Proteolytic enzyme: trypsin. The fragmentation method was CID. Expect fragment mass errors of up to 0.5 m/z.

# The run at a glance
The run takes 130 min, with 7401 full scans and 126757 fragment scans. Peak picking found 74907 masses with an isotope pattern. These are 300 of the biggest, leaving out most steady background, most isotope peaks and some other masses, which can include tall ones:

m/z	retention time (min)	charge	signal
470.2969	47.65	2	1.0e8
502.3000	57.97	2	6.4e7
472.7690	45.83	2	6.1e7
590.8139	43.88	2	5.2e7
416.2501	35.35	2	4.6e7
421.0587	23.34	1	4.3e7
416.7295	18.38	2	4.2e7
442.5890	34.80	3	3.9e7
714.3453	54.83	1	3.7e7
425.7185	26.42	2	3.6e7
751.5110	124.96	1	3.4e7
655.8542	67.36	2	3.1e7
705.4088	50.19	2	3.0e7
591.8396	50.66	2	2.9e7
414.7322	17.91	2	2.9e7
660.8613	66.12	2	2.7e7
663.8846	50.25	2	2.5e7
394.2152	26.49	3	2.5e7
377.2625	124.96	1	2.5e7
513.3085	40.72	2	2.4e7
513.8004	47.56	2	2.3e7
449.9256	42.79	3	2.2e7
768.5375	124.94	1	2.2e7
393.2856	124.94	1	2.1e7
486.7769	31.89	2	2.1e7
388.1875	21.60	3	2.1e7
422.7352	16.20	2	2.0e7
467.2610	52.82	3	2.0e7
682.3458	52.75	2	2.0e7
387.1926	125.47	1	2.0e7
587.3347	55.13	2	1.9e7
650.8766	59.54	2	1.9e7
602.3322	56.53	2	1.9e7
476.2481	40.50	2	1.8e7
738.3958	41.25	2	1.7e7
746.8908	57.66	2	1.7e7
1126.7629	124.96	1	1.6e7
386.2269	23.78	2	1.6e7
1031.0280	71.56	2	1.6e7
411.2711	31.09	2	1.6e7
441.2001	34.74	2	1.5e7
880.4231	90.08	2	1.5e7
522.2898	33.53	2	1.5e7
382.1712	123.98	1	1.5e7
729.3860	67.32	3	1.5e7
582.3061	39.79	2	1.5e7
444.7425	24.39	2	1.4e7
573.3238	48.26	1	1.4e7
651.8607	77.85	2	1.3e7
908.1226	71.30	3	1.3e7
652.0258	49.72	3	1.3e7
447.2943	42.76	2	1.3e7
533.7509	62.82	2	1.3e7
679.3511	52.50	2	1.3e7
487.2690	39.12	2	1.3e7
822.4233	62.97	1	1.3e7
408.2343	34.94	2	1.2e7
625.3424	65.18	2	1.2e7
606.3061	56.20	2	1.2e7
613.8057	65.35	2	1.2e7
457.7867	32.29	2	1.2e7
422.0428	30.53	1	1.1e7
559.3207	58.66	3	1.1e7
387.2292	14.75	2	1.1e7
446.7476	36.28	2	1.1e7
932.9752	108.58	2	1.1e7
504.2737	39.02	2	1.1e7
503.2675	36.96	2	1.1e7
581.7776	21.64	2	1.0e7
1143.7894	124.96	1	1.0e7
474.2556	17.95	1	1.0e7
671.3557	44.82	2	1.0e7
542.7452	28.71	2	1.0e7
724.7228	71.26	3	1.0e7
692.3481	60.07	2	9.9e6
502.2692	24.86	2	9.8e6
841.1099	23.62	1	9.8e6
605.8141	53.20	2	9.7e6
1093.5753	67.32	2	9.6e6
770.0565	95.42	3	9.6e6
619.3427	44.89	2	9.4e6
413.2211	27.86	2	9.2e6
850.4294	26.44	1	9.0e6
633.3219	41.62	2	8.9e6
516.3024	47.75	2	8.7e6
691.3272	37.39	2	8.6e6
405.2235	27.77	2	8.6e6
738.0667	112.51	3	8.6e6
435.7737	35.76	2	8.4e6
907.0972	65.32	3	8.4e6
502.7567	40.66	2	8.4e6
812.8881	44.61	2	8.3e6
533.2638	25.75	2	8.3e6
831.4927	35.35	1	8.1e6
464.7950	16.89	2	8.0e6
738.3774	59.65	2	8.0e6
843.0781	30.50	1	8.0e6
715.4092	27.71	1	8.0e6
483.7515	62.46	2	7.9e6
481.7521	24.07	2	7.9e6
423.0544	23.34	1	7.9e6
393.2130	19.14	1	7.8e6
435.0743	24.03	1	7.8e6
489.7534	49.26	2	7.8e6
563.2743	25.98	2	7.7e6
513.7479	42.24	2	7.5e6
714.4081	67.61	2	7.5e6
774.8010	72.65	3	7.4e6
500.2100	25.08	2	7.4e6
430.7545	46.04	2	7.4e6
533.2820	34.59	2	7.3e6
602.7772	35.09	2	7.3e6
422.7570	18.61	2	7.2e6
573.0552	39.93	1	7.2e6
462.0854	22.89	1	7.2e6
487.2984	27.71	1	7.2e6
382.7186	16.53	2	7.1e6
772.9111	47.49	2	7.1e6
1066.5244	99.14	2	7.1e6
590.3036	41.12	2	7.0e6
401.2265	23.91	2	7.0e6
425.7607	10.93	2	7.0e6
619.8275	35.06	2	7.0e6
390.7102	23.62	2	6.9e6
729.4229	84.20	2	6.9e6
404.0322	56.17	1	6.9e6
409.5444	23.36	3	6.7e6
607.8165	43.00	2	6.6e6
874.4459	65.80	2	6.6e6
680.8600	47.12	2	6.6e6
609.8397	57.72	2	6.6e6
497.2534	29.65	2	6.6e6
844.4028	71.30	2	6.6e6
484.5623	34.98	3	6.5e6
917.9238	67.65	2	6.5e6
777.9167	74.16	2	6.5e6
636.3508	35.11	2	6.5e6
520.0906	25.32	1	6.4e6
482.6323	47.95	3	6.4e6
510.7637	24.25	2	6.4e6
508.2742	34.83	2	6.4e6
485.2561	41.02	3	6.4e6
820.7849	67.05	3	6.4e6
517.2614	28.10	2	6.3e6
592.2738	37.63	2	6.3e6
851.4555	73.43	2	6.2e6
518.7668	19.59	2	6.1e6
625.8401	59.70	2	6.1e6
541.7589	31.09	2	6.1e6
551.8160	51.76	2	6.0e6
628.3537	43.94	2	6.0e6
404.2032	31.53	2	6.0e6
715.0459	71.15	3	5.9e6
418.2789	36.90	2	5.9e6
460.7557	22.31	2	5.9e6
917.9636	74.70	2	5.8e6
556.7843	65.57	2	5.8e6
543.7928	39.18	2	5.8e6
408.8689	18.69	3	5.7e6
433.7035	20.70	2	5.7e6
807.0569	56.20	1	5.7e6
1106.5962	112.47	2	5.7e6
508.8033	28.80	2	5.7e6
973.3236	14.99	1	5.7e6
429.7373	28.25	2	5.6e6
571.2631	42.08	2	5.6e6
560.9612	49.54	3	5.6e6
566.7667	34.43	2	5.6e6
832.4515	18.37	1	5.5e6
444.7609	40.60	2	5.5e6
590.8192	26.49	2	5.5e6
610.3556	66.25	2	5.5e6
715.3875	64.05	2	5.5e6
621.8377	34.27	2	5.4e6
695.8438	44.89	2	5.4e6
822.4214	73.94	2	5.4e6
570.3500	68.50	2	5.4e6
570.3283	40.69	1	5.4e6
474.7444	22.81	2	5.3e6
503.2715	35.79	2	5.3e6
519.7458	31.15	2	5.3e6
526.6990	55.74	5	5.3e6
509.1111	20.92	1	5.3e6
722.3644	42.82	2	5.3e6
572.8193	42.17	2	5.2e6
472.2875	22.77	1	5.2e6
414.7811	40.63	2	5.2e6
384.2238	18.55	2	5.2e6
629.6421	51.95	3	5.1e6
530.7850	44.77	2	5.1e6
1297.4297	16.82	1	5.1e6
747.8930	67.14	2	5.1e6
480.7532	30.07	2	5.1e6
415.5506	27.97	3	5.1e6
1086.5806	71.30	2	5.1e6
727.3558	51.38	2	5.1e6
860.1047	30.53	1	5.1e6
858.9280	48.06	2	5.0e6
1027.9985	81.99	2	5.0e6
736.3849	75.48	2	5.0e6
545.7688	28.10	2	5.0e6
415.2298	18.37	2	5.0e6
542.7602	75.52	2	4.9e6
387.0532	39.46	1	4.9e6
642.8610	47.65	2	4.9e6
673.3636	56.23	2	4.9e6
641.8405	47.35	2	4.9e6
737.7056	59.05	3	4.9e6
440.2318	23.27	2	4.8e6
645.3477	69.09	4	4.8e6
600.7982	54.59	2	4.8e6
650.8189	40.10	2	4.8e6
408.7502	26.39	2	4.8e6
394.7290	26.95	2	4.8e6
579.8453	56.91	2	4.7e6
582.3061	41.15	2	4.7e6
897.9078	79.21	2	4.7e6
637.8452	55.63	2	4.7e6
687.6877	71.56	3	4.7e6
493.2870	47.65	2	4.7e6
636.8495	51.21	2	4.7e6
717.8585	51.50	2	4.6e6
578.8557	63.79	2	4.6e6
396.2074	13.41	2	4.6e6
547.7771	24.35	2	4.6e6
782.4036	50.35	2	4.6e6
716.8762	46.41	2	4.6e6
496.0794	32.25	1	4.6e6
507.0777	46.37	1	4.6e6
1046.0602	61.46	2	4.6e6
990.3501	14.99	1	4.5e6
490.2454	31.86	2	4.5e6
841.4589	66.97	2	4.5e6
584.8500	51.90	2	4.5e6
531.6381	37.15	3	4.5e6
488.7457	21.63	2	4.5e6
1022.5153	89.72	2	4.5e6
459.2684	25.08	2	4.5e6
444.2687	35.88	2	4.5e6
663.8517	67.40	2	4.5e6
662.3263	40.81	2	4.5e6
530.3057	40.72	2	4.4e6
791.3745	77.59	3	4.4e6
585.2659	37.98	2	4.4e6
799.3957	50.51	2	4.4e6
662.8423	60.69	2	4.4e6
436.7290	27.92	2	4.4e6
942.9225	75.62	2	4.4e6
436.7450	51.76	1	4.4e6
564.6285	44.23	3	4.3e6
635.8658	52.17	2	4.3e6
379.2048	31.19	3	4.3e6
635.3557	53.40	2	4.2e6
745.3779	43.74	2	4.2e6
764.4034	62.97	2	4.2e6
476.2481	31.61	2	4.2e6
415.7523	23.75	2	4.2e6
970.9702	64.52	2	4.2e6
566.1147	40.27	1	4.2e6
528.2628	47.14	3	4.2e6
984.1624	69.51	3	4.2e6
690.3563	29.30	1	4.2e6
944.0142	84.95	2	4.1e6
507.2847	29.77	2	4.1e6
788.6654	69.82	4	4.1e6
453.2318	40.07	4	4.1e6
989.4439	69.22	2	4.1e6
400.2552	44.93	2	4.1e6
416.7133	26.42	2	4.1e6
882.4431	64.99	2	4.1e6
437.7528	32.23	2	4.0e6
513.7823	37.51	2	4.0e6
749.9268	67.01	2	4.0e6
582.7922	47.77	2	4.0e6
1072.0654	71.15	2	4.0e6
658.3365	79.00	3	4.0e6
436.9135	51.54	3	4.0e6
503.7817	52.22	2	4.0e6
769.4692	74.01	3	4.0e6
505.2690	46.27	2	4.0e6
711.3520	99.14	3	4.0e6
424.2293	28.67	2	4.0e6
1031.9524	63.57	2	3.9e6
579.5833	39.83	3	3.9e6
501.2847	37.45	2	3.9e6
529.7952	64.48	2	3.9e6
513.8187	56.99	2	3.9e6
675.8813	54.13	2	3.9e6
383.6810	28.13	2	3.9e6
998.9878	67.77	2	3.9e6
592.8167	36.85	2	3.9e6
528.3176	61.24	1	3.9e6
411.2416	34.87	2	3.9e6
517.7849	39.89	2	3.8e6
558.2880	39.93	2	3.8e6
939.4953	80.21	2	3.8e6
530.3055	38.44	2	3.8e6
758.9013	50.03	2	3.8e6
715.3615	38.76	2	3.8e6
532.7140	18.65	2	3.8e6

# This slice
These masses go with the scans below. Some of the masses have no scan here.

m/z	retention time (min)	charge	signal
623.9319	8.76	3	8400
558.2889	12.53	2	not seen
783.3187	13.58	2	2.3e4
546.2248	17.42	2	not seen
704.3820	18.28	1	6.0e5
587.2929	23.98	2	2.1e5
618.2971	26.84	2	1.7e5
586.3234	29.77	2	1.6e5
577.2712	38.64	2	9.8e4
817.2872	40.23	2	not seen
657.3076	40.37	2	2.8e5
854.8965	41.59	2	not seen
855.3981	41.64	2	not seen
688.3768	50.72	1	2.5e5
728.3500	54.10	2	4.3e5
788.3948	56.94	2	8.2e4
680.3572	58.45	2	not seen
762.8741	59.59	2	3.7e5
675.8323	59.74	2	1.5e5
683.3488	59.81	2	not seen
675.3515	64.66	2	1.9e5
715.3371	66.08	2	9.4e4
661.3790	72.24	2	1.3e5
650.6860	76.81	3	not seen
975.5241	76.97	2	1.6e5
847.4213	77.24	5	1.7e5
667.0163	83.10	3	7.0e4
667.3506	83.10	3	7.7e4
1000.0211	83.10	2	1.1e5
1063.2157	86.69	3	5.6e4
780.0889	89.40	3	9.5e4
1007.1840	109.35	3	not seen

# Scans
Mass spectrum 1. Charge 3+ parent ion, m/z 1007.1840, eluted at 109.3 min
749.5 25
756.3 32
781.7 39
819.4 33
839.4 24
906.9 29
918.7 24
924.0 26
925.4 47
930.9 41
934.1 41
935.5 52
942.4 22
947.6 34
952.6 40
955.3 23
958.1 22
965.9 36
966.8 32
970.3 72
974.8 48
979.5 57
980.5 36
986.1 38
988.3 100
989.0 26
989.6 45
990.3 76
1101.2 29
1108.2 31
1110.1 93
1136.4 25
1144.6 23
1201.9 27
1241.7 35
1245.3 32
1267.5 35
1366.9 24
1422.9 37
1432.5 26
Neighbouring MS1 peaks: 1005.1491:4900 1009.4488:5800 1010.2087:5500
Call: EYTQEINTENPLGLQGELAVAFAELLR selected as M+1 [0.50]; else EYTQEINTEN[Deamidated]PLGLQGELAVAFAELLR [0.05]
The extra dalton could be deamidation or an isotope peak.
Ions assigned for the first candidate: [(819.4, "y7"), (918.7, "y8"), (989.6, "y9"), (979.5, "b8"), (1432.5, "b12"), (1136.4, "b21++"), (1245.3, "b23++"), (1422.9, "b26++"), (980.5, "b8 isotope")]

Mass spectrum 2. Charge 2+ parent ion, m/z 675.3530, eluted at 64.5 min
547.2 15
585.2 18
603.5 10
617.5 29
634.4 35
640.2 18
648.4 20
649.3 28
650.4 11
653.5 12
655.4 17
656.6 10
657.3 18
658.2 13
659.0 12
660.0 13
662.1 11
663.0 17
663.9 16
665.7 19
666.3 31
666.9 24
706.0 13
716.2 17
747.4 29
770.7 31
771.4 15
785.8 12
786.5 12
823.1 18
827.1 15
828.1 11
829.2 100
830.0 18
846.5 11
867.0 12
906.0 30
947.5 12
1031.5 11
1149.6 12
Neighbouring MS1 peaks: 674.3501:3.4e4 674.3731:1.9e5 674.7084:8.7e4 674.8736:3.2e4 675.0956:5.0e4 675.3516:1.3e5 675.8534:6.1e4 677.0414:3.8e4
Call: SLAMTVLSEVGDK [0.99]
Ions assigned: [(547.2, "y5"), (634.4, "y6"), (747.4, "y7"), (846.5, "y8"), (947.5, "y9"), (1149.6, "y11"), (603.5, "b6"), (1031.5, "b10"), (585.2, "b6-H2O"), (666.3, "parent-H2O++")]

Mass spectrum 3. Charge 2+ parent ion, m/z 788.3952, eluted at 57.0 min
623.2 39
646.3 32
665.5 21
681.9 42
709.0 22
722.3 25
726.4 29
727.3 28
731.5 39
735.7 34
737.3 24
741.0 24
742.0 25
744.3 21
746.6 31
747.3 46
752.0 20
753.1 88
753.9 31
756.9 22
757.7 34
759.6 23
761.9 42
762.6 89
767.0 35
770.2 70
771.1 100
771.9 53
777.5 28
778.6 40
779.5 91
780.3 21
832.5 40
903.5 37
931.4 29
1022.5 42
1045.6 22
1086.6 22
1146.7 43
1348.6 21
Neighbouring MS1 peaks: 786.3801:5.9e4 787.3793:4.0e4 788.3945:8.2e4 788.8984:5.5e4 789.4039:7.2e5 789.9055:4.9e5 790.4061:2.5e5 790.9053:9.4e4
Call: LNDSN[Deamidated]GAASVLDSAIK [0.70]
Ions assigned: [(646.3, "y6"), (832.5, "y8"), (903.5, "y9"), (1146.7, "y12"), (1348.6, "y14"), (744.3, "b8"), (726.4, "b8-H2O"), (779.5, "parent-H2O++")]

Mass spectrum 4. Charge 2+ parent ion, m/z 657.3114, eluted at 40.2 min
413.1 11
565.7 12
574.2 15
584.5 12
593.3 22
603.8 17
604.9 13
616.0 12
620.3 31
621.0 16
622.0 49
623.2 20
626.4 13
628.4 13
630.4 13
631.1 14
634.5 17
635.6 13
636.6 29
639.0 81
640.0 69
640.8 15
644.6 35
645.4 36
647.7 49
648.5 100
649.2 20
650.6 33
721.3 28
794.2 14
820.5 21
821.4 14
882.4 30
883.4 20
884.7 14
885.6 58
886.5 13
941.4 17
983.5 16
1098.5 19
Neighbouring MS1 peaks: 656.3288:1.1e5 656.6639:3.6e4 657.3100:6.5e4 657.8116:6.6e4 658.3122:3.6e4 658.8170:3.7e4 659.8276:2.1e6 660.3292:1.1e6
Call: SQDYVC[Carbamidomethyl]TLATR [0.90]
Ions assigned: [(721.3, "y6"), (820.5, "y7"), (983.5, "y8"), (1098.5, "y9"), (593.3, "b5"), (648.5, "parent-H2O++")]

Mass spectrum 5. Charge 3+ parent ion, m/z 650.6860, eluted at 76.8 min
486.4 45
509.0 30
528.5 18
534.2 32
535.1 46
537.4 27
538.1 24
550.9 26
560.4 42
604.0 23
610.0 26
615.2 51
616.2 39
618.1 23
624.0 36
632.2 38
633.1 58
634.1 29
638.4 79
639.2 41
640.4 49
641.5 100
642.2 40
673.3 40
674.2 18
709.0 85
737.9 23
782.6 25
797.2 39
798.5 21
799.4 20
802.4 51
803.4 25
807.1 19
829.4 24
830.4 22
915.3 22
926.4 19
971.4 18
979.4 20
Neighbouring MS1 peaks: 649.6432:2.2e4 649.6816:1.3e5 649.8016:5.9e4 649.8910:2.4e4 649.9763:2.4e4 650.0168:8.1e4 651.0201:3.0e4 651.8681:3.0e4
Call: NPAASGPASLLPAVVAFPDR [0.60]
Ions assigned: [(534.2, "y4"), (971.4, "y9"), (979.4, "b11"), (624.0, "b14++"), (673.3, "b15++"), (709.0, "b16++"), (782.6, "b17++")]

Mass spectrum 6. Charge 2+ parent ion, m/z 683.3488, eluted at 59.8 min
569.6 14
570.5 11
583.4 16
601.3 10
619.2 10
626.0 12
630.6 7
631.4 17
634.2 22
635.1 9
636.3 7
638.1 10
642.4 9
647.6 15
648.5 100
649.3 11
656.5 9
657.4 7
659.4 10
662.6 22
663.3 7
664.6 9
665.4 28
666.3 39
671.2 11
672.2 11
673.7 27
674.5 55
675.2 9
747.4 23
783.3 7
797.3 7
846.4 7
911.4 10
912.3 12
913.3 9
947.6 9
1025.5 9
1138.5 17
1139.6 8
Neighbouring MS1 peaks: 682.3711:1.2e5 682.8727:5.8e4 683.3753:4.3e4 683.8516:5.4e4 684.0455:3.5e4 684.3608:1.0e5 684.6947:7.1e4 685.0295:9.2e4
Relative to scan 2, this peptide measures about 15.99 Da heavier. The peaks in common include that scan's y6, y7, y8 and y9. Moved by the same mass: that scan's b6 to 619.2.
Call: SLAM[Oxidation]TVLSEVGDK [0.90]
Ions assigned: [(634.2, "y6"), (747.4, "y7"), (846.4, "y8"), (947.6, "y9"), (583.4, "y11++"), (619.2, "b6"), (601.3, "b6-H2O"), (674.5, "parent-H2O++"), (635.1, "y6 isotope")]

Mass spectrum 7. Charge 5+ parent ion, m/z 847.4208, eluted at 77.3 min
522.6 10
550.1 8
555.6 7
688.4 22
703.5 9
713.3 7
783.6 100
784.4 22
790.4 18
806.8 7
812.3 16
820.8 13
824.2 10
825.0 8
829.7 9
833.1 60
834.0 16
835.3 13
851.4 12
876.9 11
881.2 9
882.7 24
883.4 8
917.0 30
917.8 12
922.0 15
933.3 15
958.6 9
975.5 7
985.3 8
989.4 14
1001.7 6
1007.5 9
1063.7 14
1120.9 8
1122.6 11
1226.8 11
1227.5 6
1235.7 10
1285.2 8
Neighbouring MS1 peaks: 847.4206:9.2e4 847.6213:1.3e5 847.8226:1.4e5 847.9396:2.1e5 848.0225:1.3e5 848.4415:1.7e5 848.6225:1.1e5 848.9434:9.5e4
Call: YDGDVYPALYEEAWKDPLNETVVPDGYQEHLRPLLK [0.90]
Ions assigned: [(783.6, "y13++"), (833.1, "y14++"), (882.7, "y15++"), (933.3, "y16++"), (703.5, "y18+++"), (550.1, "b5"), (713.3, "b6"), (958.6, "b16++"), (1063.7, "b18++"), (1120.9, "b19++"), (1235.7, "b21++"), (1285.2, "b22++"), (1226.8, "b21-H2O++")]

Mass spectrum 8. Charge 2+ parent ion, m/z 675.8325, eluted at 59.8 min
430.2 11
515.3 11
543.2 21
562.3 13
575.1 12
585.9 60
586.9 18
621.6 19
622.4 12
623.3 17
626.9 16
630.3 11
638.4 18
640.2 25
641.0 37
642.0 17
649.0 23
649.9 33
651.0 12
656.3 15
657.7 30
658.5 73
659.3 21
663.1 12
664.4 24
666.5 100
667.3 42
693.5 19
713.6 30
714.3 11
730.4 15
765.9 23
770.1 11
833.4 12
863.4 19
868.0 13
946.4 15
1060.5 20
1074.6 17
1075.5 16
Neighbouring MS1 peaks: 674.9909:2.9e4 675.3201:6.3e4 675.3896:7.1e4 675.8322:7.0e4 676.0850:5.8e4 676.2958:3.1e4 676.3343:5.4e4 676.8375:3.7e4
Call: SASLEAVMEAASGK [0.90]
Ions assigned: [(562.3, "y6"), (693.5, "y7"), (863.4, "y9"), (658.5, "b7"), (1060.5, "b11"), (666.5, "parent-H2O++"), (659.3, "b7 isotope")]

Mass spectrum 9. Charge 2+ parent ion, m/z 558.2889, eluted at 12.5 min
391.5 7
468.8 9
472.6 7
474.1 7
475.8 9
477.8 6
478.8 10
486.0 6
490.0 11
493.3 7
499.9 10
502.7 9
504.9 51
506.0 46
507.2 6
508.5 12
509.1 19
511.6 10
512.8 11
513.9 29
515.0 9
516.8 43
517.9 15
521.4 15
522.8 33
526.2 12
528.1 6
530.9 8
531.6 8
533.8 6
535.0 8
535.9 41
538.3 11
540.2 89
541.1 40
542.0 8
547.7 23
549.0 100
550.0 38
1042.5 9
Call: no peptide assigned

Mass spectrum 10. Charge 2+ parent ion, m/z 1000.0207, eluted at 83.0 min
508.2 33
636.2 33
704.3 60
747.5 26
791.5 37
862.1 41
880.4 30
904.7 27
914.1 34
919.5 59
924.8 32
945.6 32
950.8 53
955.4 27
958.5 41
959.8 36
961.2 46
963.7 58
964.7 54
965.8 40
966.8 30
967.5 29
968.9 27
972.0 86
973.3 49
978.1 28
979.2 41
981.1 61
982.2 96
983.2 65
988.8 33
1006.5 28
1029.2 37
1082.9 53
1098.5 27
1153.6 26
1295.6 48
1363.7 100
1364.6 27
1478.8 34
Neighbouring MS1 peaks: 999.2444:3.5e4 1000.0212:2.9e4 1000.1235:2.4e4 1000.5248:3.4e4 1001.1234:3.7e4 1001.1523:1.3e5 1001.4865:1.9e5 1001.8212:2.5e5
Call: YIIMDPLFSQSPVGYIR [0.99]
Ions assigned: [(508.2, "y4"), (704.3, "y6"), (791.5, "y7"), (919.5, "y8"), (1006.5, "y9"), (1153.6, "y10"), (1363.7, "y12"), (1478.8, "y13"), (862.1, "y15++"), (636.2, "b5"), (1295.6, "b11"), (1364.6, "y12 isotope")]

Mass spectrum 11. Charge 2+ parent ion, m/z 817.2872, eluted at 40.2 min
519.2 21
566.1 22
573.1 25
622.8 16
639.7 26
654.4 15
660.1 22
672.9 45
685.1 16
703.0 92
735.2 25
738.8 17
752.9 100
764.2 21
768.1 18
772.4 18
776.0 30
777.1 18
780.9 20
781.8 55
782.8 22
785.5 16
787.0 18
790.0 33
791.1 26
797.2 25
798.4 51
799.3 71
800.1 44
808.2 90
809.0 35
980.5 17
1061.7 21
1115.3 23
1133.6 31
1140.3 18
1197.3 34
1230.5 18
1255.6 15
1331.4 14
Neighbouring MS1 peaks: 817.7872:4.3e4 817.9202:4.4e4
Call: [Acetyl]-SC[Carbamidomethyl]FGC[Carbamidomethyl]C[Carbamidomethyl]GDEDTQR [0.99]
Ions assigned: [(519.2, "y4"), (980.5, "y8"), (1140.3, "y9"), (1197.3, "y10"), (672.9, "y11++"), (752.9, "y12++"), (654.4, "b5"), (1115.3, "b9"), (1230.5, "b10"), (1331.4, "b11"), (808.2, "parent-H2O++")]

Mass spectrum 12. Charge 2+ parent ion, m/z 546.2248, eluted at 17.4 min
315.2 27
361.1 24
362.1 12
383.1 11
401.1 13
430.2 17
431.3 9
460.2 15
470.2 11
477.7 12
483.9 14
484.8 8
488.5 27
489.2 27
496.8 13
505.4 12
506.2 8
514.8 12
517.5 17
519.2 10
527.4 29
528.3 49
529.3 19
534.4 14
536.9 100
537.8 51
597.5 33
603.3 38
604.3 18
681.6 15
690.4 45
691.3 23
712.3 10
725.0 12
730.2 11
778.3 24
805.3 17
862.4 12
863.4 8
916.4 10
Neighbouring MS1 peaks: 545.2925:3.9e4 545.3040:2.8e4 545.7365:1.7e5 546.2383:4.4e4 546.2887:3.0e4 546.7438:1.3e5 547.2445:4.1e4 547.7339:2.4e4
Call: none found

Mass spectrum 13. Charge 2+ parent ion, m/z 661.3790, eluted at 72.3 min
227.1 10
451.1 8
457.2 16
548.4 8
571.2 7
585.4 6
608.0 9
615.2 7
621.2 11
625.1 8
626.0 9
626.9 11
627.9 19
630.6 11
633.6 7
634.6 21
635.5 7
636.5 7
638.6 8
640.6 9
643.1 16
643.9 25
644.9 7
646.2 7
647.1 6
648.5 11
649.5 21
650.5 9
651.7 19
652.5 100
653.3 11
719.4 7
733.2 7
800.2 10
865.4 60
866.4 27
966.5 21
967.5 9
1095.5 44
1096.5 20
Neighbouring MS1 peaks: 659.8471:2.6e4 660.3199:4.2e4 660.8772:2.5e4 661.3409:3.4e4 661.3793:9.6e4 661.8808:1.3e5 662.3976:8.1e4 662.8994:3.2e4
Call: LLETPVFAYLR [0.99]
Ions assigned: [(451.1, "y3"), (865.4, "y7"), (966.5, "y8"), (1095.5, "y9"), (548.4, "y9++"), (227.1, "b2"), (457.2, "b4"), (652.5, "parent-H2O++"), (866.4, "y7 isotope"), (967.5, "y8 isotope"), (1096.5, "y9 isotope")]

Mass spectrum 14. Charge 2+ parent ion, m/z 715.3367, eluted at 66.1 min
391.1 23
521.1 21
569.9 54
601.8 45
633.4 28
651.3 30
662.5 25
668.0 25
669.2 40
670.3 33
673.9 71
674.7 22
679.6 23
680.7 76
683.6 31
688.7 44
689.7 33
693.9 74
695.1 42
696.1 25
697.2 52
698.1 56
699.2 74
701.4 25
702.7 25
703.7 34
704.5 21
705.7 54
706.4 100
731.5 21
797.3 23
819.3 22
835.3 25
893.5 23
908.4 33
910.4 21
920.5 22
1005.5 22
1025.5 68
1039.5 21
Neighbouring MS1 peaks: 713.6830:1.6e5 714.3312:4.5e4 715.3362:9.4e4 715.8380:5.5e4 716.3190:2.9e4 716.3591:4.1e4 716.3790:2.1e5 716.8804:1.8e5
Call: AGYIDLQFMDEK [0.99]
Ions assigned: [(391.1, "y3"), (669.2, "y5"), (797.3, "y6"), (910.4, "y7"), (1025.5, "y8"), (569.9, "y9++"), (633.4, "b6"), (908.4, "b8"), (1039.5, "b9"), (893.5, "y7-NH3"), (706.4, "parent-H2O++")]

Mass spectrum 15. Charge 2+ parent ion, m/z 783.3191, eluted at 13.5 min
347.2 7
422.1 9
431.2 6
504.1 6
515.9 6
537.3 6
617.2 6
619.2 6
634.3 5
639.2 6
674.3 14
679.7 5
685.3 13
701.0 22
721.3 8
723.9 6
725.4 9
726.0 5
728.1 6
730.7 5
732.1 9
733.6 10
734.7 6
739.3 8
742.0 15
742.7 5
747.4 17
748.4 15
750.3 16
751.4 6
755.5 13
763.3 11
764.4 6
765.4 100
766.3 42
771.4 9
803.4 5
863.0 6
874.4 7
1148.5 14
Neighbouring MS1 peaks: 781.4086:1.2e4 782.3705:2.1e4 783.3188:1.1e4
Call: GSGSESEEEQDQQR [0.90]
Ions assigned: [(431.2, "y3"), (674.3, "y5"), (803.4, "y6"), (1148.5, "y9"), (639.2, "y10++"), (634.3, "b7"), (763.3, "b8"), (874.4, "b9-H2O"), (764.4, "b8 isotope")]

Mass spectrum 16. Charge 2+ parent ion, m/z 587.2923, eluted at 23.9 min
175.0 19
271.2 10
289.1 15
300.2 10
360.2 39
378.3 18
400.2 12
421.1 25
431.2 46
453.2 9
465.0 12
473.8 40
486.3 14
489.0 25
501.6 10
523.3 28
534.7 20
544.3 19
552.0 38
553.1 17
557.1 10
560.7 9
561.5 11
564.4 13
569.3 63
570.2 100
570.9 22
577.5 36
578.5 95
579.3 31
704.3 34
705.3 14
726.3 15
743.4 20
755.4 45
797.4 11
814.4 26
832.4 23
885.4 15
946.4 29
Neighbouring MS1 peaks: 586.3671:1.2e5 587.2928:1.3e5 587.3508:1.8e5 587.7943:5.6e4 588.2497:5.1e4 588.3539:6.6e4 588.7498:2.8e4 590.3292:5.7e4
Call: GAVNQC[Carbamidomethyl]LAANR [0.99]
Ions assigned: [(175.0, "y1"), (289.1, "y2"), (360.2, "y3"), (431.2, "y4"), (544.3, "y5"), (704.3, "y6"), (832.4, "y7"), (946.4, "y8"), (473.8, "y8++"), (523.3, "y9++"), (743.4, "b7"), (814.4, "b8"), (885.4, "b9"), (271.2, "y2-H2O"), (453.2, "b5-NH3"), (726.3, "b7-NH3"), (797.4, "b8-NH3"), (578.5, "parent-H2O++"), (705.3, "y6 isotope")]

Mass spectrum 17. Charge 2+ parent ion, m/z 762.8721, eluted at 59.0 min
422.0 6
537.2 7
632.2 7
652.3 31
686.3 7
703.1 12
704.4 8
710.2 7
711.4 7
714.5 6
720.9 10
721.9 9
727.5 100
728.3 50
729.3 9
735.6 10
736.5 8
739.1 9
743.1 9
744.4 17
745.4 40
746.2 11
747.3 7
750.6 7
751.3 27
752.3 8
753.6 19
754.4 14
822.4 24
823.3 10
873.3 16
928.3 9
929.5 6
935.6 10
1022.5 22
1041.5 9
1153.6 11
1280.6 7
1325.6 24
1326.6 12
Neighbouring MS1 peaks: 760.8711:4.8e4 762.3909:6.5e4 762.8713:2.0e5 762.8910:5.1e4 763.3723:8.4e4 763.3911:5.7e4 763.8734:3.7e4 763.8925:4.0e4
Call: AQGDMSLAVDYLNK [0.99]
Ions assigned: [(537.2, "y4"), (652.3, "y5"), (751.3, "y6"), (822.4, "y7"), (935.6, "y8"), (1022.5, "y9"), (1153.6, "y10"), (1325.6, "y12"), (727.5, "y13++"), (873.3, "b9"), (686.3, "b7-NH3"), (752.3, "y6 isotope"), (823.3, "y7 isotope"), (1326.6, "y12 isotope")]

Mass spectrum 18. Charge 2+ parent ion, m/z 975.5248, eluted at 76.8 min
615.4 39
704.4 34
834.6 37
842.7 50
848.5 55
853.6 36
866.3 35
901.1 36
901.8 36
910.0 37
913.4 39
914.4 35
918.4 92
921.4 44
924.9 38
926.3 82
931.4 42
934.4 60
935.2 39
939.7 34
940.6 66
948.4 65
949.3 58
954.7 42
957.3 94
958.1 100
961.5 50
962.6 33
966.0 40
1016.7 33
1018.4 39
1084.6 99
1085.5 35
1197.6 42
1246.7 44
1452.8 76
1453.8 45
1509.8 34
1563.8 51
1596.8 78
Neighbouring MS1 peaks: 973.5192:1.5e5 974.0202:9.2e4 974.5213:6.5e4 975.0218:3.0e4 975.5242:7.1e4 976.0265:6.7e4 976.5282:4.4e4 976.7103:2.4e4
Call: NPAASGPASLLPAVVAFPDR [0.90]
Ions assigned: [(704.4, "y6"), (1084.6, "y10"), (1197.6, "y11"), (1452.8, "y14"), (1509.8, "y15"), (1596.8, "y16"), (834.6, "y17++"), (918.4, "y19++"), (1246.7, "b14"), (1563.8, "b17"), (1085.5, "y10 isotope"), (1453.8, "y14 isotope")]

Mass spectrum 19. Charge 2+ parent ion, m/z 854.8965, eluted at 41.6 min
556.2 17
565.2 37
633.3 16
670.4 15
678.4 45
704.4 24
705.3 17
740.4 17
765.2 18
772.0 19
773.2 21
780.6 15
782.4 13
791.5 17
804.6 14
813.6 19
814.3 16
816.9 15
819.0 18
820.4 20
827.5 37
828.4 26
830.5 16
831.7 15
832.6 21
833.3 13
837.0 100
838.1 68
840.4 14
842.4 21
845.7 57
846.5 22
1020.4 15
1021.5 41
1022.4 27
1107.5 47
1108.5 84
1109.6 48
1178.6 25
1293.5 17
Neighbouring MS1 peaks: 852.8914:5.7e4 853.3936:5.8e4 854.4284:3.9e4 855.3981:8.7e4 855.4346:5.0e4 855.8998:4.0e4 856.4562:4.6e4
Call: IGGSTDASDNIISDTDK [0.99]
Ions assigned: [(565.2, "y5"), (678.4, "y6"), (791.5, "y7"), (1020.4, "y9"), (1107.5, "y10"), (1178.6, "y11"), (1293.5, "y12"), (845.7, "parent-H2O++")]

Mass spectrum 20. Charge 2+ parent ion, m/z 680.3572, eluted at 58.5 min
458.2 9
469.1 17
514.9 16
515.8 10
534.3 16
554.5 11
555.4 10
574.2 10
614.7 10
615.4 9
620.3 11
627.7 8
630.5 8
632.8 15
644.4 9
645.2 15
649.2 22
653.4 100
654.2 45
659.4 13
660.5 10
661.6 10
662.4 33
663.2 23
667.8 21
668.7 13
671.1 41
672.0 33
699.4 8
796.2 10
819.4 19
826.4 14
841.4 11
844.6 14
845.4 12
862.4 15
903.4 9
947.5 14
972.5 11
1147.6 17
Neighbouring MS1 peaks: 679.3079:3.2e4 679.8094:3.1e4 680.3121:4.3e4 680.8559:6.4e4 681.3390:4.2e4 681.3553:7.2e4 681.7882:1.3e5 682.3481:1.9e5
Call: MPALQGLDYPVR [0.90]
Ions assigned: [(534.3, "y4"), (649.2, "y5"), (819.4, "y7"), (947.5, "y8"), (826.4, "b8"), (671.1, "parent-H2O++")]

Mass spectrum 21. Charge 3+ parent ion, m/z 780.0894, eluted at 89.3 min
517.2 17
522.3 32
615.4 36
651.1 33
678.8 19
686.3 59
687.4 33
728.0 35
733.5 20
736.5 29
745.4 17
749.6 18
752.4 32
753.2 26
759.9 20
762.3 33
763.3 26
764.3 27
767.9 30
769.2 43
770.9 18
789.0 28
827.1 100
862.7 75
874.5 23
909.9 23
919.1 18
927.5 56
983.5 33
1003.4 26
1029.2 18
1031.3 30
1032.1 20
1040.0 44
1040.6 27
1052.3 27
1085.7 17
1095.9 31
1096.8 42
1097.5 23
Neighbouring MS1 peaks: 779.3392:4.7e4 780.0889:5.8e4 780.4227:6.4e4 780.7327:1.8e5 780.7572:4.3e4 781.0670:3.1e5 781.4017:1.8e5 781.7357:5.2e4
Call: IYPQLAPTPLQLEEDLEQLK [0.99]
Ions assigned: [(517.2, "y4"), (745.4, "y6"), (874.5, "y7"), (1003.4, "y8"), (728.0, "y12++"), (827.1, "y14++"), (862.7, "y15++"), (919.1, "y16++"), (983.5, "y17++"), (615.4, "b5"), (686.3, "b6"), (1040.0, "b18++"), (1096.8, "b19++"), (1031.3, "y18++ or b18-H2O++"), (687.4, "b6 isotope")]

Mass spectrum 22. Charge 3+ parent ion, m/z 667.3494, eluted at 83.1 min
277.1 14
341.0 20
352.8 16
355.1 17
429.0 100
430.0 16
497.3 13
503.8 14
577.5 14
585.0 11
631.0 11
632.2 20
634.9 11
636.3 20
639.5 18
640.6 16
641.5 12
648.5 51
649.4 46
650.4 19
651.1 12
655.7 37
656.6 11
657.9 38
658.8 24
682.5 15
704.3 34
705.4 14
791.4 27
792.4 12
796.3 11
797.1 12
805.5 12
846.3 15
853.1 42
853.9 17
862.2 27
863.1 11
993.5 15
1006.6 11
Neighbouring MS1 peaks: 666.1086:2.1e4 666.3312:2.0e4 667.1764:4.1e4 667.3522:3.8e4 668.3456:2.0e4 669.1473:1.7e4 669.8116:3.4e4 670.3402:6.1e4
Call: YIIMDPLFSQSPVGYIR selected as M+1 [0.90]
Ions assigned: [(704.3, "y6"), (352.8, "y6++"), (791.4, "y7"), (1006.6, "y9"), (503.8, "y9++"), (577.5, "y10++"), (682.5, "y12++"), (805.5, "y14++"), (862.2, "y15++"), (277.1, "b2"), (636.3, "b5"), (846.3, "b7"), (993.5, "b8"), (497.3, "b8++"), (648.5, "b11++"), (853.1, "y15-H2O++"), (639.5, "b11-H2O++"), (705.4, "y6 isotope"), (792.4, "y7 isotope")]

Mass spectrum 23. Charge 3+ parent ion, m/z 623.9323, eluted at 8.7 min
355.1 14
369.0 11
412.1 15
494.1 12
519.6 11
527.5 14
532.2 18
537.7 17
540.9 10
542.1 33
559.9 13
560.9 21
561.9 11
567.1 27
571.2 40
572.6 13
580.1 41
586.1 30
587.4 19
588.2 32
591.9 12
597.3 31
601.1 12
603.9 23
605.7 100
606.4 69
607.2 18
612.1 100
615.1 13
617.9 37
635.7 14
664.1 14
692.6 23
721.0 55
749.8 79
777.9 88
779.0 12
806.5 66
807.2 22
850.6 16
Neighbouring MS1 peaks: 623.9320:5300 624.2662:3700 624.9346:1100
Call: GGGSGGGGGGGAGGSSGSGGEGHPR [0.90]
Ions assigned: [(571.2, "y13++"), (635.7, "y15++"), (664.1, "y16++"), (692.6, "y17++"), (721.0, "y18++"), (749.8, "y19++"), (777.9, "y20++"), (806.5, "y21++"), (567.1, "y22+++"), (586.1, "y23+++"), (537.7, "b17++"), (412.1, "b7-H2O"), (355.1, "b6-H2O or y7++")]

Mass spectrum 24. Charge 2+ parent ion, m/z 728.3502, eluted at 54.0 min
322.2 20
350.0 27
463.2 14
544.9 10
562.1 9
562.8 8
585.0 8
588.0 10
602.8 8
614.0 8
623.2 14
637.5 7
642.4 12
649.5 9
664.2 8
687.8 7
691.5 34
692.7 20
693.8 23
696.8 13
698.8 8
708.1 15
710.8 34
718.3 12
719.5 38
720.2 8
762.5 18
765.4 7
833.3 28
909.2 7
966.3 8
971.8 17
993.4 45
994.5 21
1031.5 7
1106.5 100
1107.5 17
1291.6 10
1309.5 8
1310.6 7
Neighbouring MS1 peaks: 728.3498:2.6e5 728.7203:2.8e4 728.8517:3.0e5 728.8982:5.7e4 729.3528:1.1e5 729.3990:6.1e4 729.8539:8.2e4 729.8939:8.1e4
Call: YWLC[Carbamidomethyl]AATQDSIK [0.99]
Ions assigned: [(691.5, "y6"), (762.5, "y7"), (833.3, "y8"), (993.4, "y9"), (1106.5, "y10"), (350.0, "b2"), (463.2, "b3"), (623.2, "b4"), (765.4, "b6"), (1309.5, "b11"), (544.9, "y10-H2O++"), (1291.6, "b11-H2O"), (322.2, "a2"), (966.3, "a8"), (719.5, "parent-H2O++"), (1107.5, "y10 isotope"), (1310.6, "b11 isotope")]

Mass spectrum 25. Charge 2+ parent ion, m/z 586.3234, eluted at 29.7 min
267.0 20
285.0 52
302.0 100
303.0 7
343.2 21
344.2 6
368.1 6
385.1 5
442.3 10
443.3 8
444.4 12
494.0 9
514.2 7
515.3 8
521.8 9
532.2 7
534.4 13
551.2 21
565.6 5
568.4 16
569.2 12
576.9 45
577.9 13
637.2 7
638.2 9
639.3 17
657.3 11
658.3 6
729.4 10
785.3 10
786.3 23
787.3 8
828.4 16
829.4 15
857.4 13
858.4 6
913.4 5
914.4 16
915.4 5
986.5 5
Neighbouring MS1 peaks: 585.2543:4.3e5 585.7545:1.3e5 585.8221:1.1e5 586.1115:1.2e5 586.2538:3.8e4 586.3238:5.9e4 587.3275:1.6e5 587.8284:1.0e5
Call: IAEEASQVPVK selected as M+1 [0.98]
Ions assigned: [(343.2, "y3"), (442.3, "y4"), (657.3, "y6"), (857.4, "y8"), (986.5, "y9"), (494.0, "y9++"), (514.2, "b5"), (729.4, "b7"), (828.4, "b8"), (576.9, "parent-H2O++"), (658.3, "y6 isotope"), (858.4, "y8 isotope")]

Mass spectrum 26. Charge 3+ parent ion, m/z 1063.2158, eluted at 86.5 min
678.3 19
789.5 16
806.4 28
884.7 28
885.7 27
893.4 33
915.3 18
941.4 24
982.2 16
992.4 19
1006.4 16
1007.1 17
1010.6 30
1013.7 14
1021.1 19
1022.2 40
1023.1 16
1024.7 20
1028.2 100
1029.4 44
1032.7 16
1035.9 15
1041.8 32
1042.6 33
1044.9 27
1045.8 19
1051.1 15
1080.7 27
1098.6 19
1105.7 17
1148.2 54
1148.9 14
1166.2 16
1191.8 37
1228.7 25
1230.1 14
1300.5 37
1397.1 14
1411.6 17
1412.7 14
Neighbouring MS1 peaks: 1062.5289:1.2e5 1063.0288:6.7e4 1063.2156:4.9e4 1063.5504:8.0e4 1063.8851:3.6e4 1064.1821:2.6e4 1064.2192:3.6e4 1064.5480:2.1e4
Call: GSILSMPGGDIPPGGEYIQAAALVSQPALYSK [0.90]
Ions assigned: [(678.3, "y6"), (806.4, "y7"), (893.4, "y8"), (992.4, "y9"), (1105.7, "y10"), (1080.7, "y21++"), (1300.5, "y26++"), (915.3, "b10"), (1028.2, "b11"), (1006.4, "b21++"), (1041.8, "b22++"), (1098.6, "b23++"), (1148.2, "b24++"), (1191.8, "b25++")]

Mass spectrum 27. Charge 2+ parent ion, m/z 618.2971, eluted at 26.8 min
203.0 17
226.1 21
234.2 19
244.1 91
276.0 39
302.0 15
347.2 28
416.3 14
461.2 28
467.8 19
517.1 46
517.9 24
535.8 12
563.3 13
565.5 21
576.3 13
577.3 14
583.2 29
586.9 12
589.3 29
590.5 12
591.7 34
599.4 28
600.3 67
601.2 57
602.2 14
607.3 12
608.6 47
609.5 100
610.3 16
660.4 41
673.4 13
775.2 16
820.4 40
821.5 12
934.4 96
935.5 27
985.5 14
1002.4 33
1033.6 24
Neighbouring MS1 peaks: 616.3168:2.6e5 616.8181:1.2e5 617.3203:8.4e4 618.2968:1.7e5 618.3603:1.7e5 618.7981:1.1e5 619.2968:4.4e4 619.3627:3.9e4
Call: MAVNC[Carbamidomethyl]AQNISK [0.99]
Ions assigned: [(234.2, "y2"), (347.2, "y3"), (461.2, "y4"), (589.3, "y5"), (660.4, "y6"), (820.4, "y7"), (934.4, "y8"), (467.8, "y8++"), (1033.6, "y9"), (517.1, "y9++"), (203.0, "b2"), (302.0, "b3"), (416.3, "b4"), (576.3, "b5"), (775.2, "b7"), (1002.4, "b9"), (985.5, "b9-NH3"), (609.5, "parent-H2O++"), (590.5, "y5 isotope"), (821.5, "y7 isotope"), (935.5, "y8 isotope")]

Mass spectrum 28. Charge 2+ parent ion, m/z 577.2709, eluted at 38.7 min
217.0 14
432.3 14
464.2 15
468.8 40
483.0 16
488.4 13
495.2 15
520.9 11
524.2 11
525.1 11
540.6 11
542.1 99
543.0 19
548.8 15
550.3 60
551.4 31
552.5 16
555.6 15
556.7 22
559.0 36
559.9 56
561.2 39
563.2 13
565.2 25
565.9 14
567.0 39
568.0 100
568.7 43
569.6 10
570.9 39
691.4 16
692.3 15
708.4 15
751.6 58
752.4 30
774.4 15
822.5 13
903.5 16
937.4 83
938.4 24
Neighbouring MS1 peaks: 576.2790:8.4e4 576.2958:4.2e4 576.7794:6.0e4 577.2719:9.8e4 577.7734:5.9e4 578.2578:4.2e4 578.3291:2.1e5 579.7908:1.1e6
Call: SEDNFETALK [0.99]
Ions assigned: [(432.3, "y4"), (561.2, "y5"), (708.4, "y6"), (822.5, "y7"), (937.4, "y8"), (217.0, "b2"), (691.4, "y6-NH3"), (568.0, "parent-H2O++"), (938.4, "y8 isotope")]

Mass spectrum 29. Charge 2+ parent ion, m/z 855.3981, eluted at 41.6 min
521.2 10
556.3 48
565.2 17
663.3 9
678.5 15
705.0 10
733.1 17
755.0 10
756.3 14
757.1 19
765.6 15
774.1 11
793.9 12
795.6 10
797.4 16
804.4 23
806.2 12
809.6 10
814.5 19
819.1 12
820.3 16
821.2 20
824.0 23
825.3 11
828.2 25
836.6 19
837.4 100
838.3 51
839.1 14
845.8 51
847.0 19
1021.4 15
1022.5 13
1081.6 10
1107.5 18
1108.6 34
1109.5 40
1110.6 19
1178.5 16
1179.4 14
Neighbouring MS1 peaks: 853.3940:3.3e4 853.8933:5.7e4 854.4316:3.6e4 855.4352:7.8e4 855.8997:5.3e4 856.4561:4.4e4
Call: IGGSTDASDNIISDTDK selected as M+1 [0.80]
Ions assigned: [(565.2, "y5"), (678.5, "y6"), (1107.5, "y10"), (1178.5, "y11"), (804.4, "b9"), (845.8, "parent-H2O++"), (1179.4, "y11 isotope")]

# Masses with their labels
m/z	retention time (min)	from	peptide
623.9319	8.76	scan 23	GGGSGGGGGGGAGGSSGSGGEGHPR
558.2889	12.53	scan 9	unlabelled
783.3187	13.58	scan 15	GSGSESEEEQDQQR
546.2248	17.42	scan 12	unlabelled
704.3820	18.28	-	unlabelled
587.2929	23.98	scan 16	GAVNQC[Carbamidomethyl]LAANR
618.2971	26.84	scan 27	MAVNC[Carbamidomethyl]AQNISK
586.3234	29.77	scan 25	IAEEASQVPVK selected as M+1
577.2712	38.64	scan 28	SEDNFETALK
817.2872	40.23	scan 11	[Acetyl]-SC[Carbamidomethyl]FGC[Carbamidomethyl]C[Carbamidomethyl]GDEDTQR
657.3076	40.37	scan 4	SQDYVC[Carbamidomethyl]TLATR
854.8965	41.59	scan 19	IGGSTDASDNIISDTDK
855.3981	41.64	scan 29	IGGSTDASDNIISDTDK selected as M+1 (uncertain)
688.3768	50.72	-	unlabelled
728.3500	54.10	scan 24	YWLC[Carbamidomethyl]AATQDSIK
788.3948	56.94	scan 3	LNDSN[Deamidated]GAASVLDSAIK (uncertain)
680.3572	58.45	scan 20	MPALQGLDYPVR
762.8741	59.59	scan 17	AQGDMSLAVDYLNK
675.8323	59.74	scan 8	SASLEAVMEAASGK
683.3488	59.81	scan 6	SLAM[Oxidation]TVLSEVGDK
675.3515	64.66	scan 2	SLAMTVLSEVGDK
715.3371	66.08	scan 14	AGYIDLQFMDEK
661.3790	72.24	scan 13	LLETPVFAYLR
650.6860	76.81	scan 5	NPAASGPASLLPAVVAFPDR (uncertain)
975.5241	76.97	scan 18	NPAASGPASLLPAVVAFPDR
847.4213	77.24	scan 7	YDGDVYPALYEEAWKDPLNETVVPDGYQEHLRPLLK
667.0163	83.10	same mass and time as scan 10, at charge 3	YIIMDPLFSQSPVGYIR
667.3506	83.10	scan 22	YIIMDPLFSQSPVGYIR selected as M+1
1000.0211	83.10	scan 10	YIIMDPLFSQSPVGYIR
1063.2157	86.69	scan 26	GSILSMPGGDIPPGGEYIQAAALVSQPALYSK
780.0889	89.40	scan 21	IYPQLAPTPLQLEEDLEQLK
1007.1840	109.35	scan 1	EYTQEINTENPLGLQGELAVAFAELLR selected as M+1 (only a guess)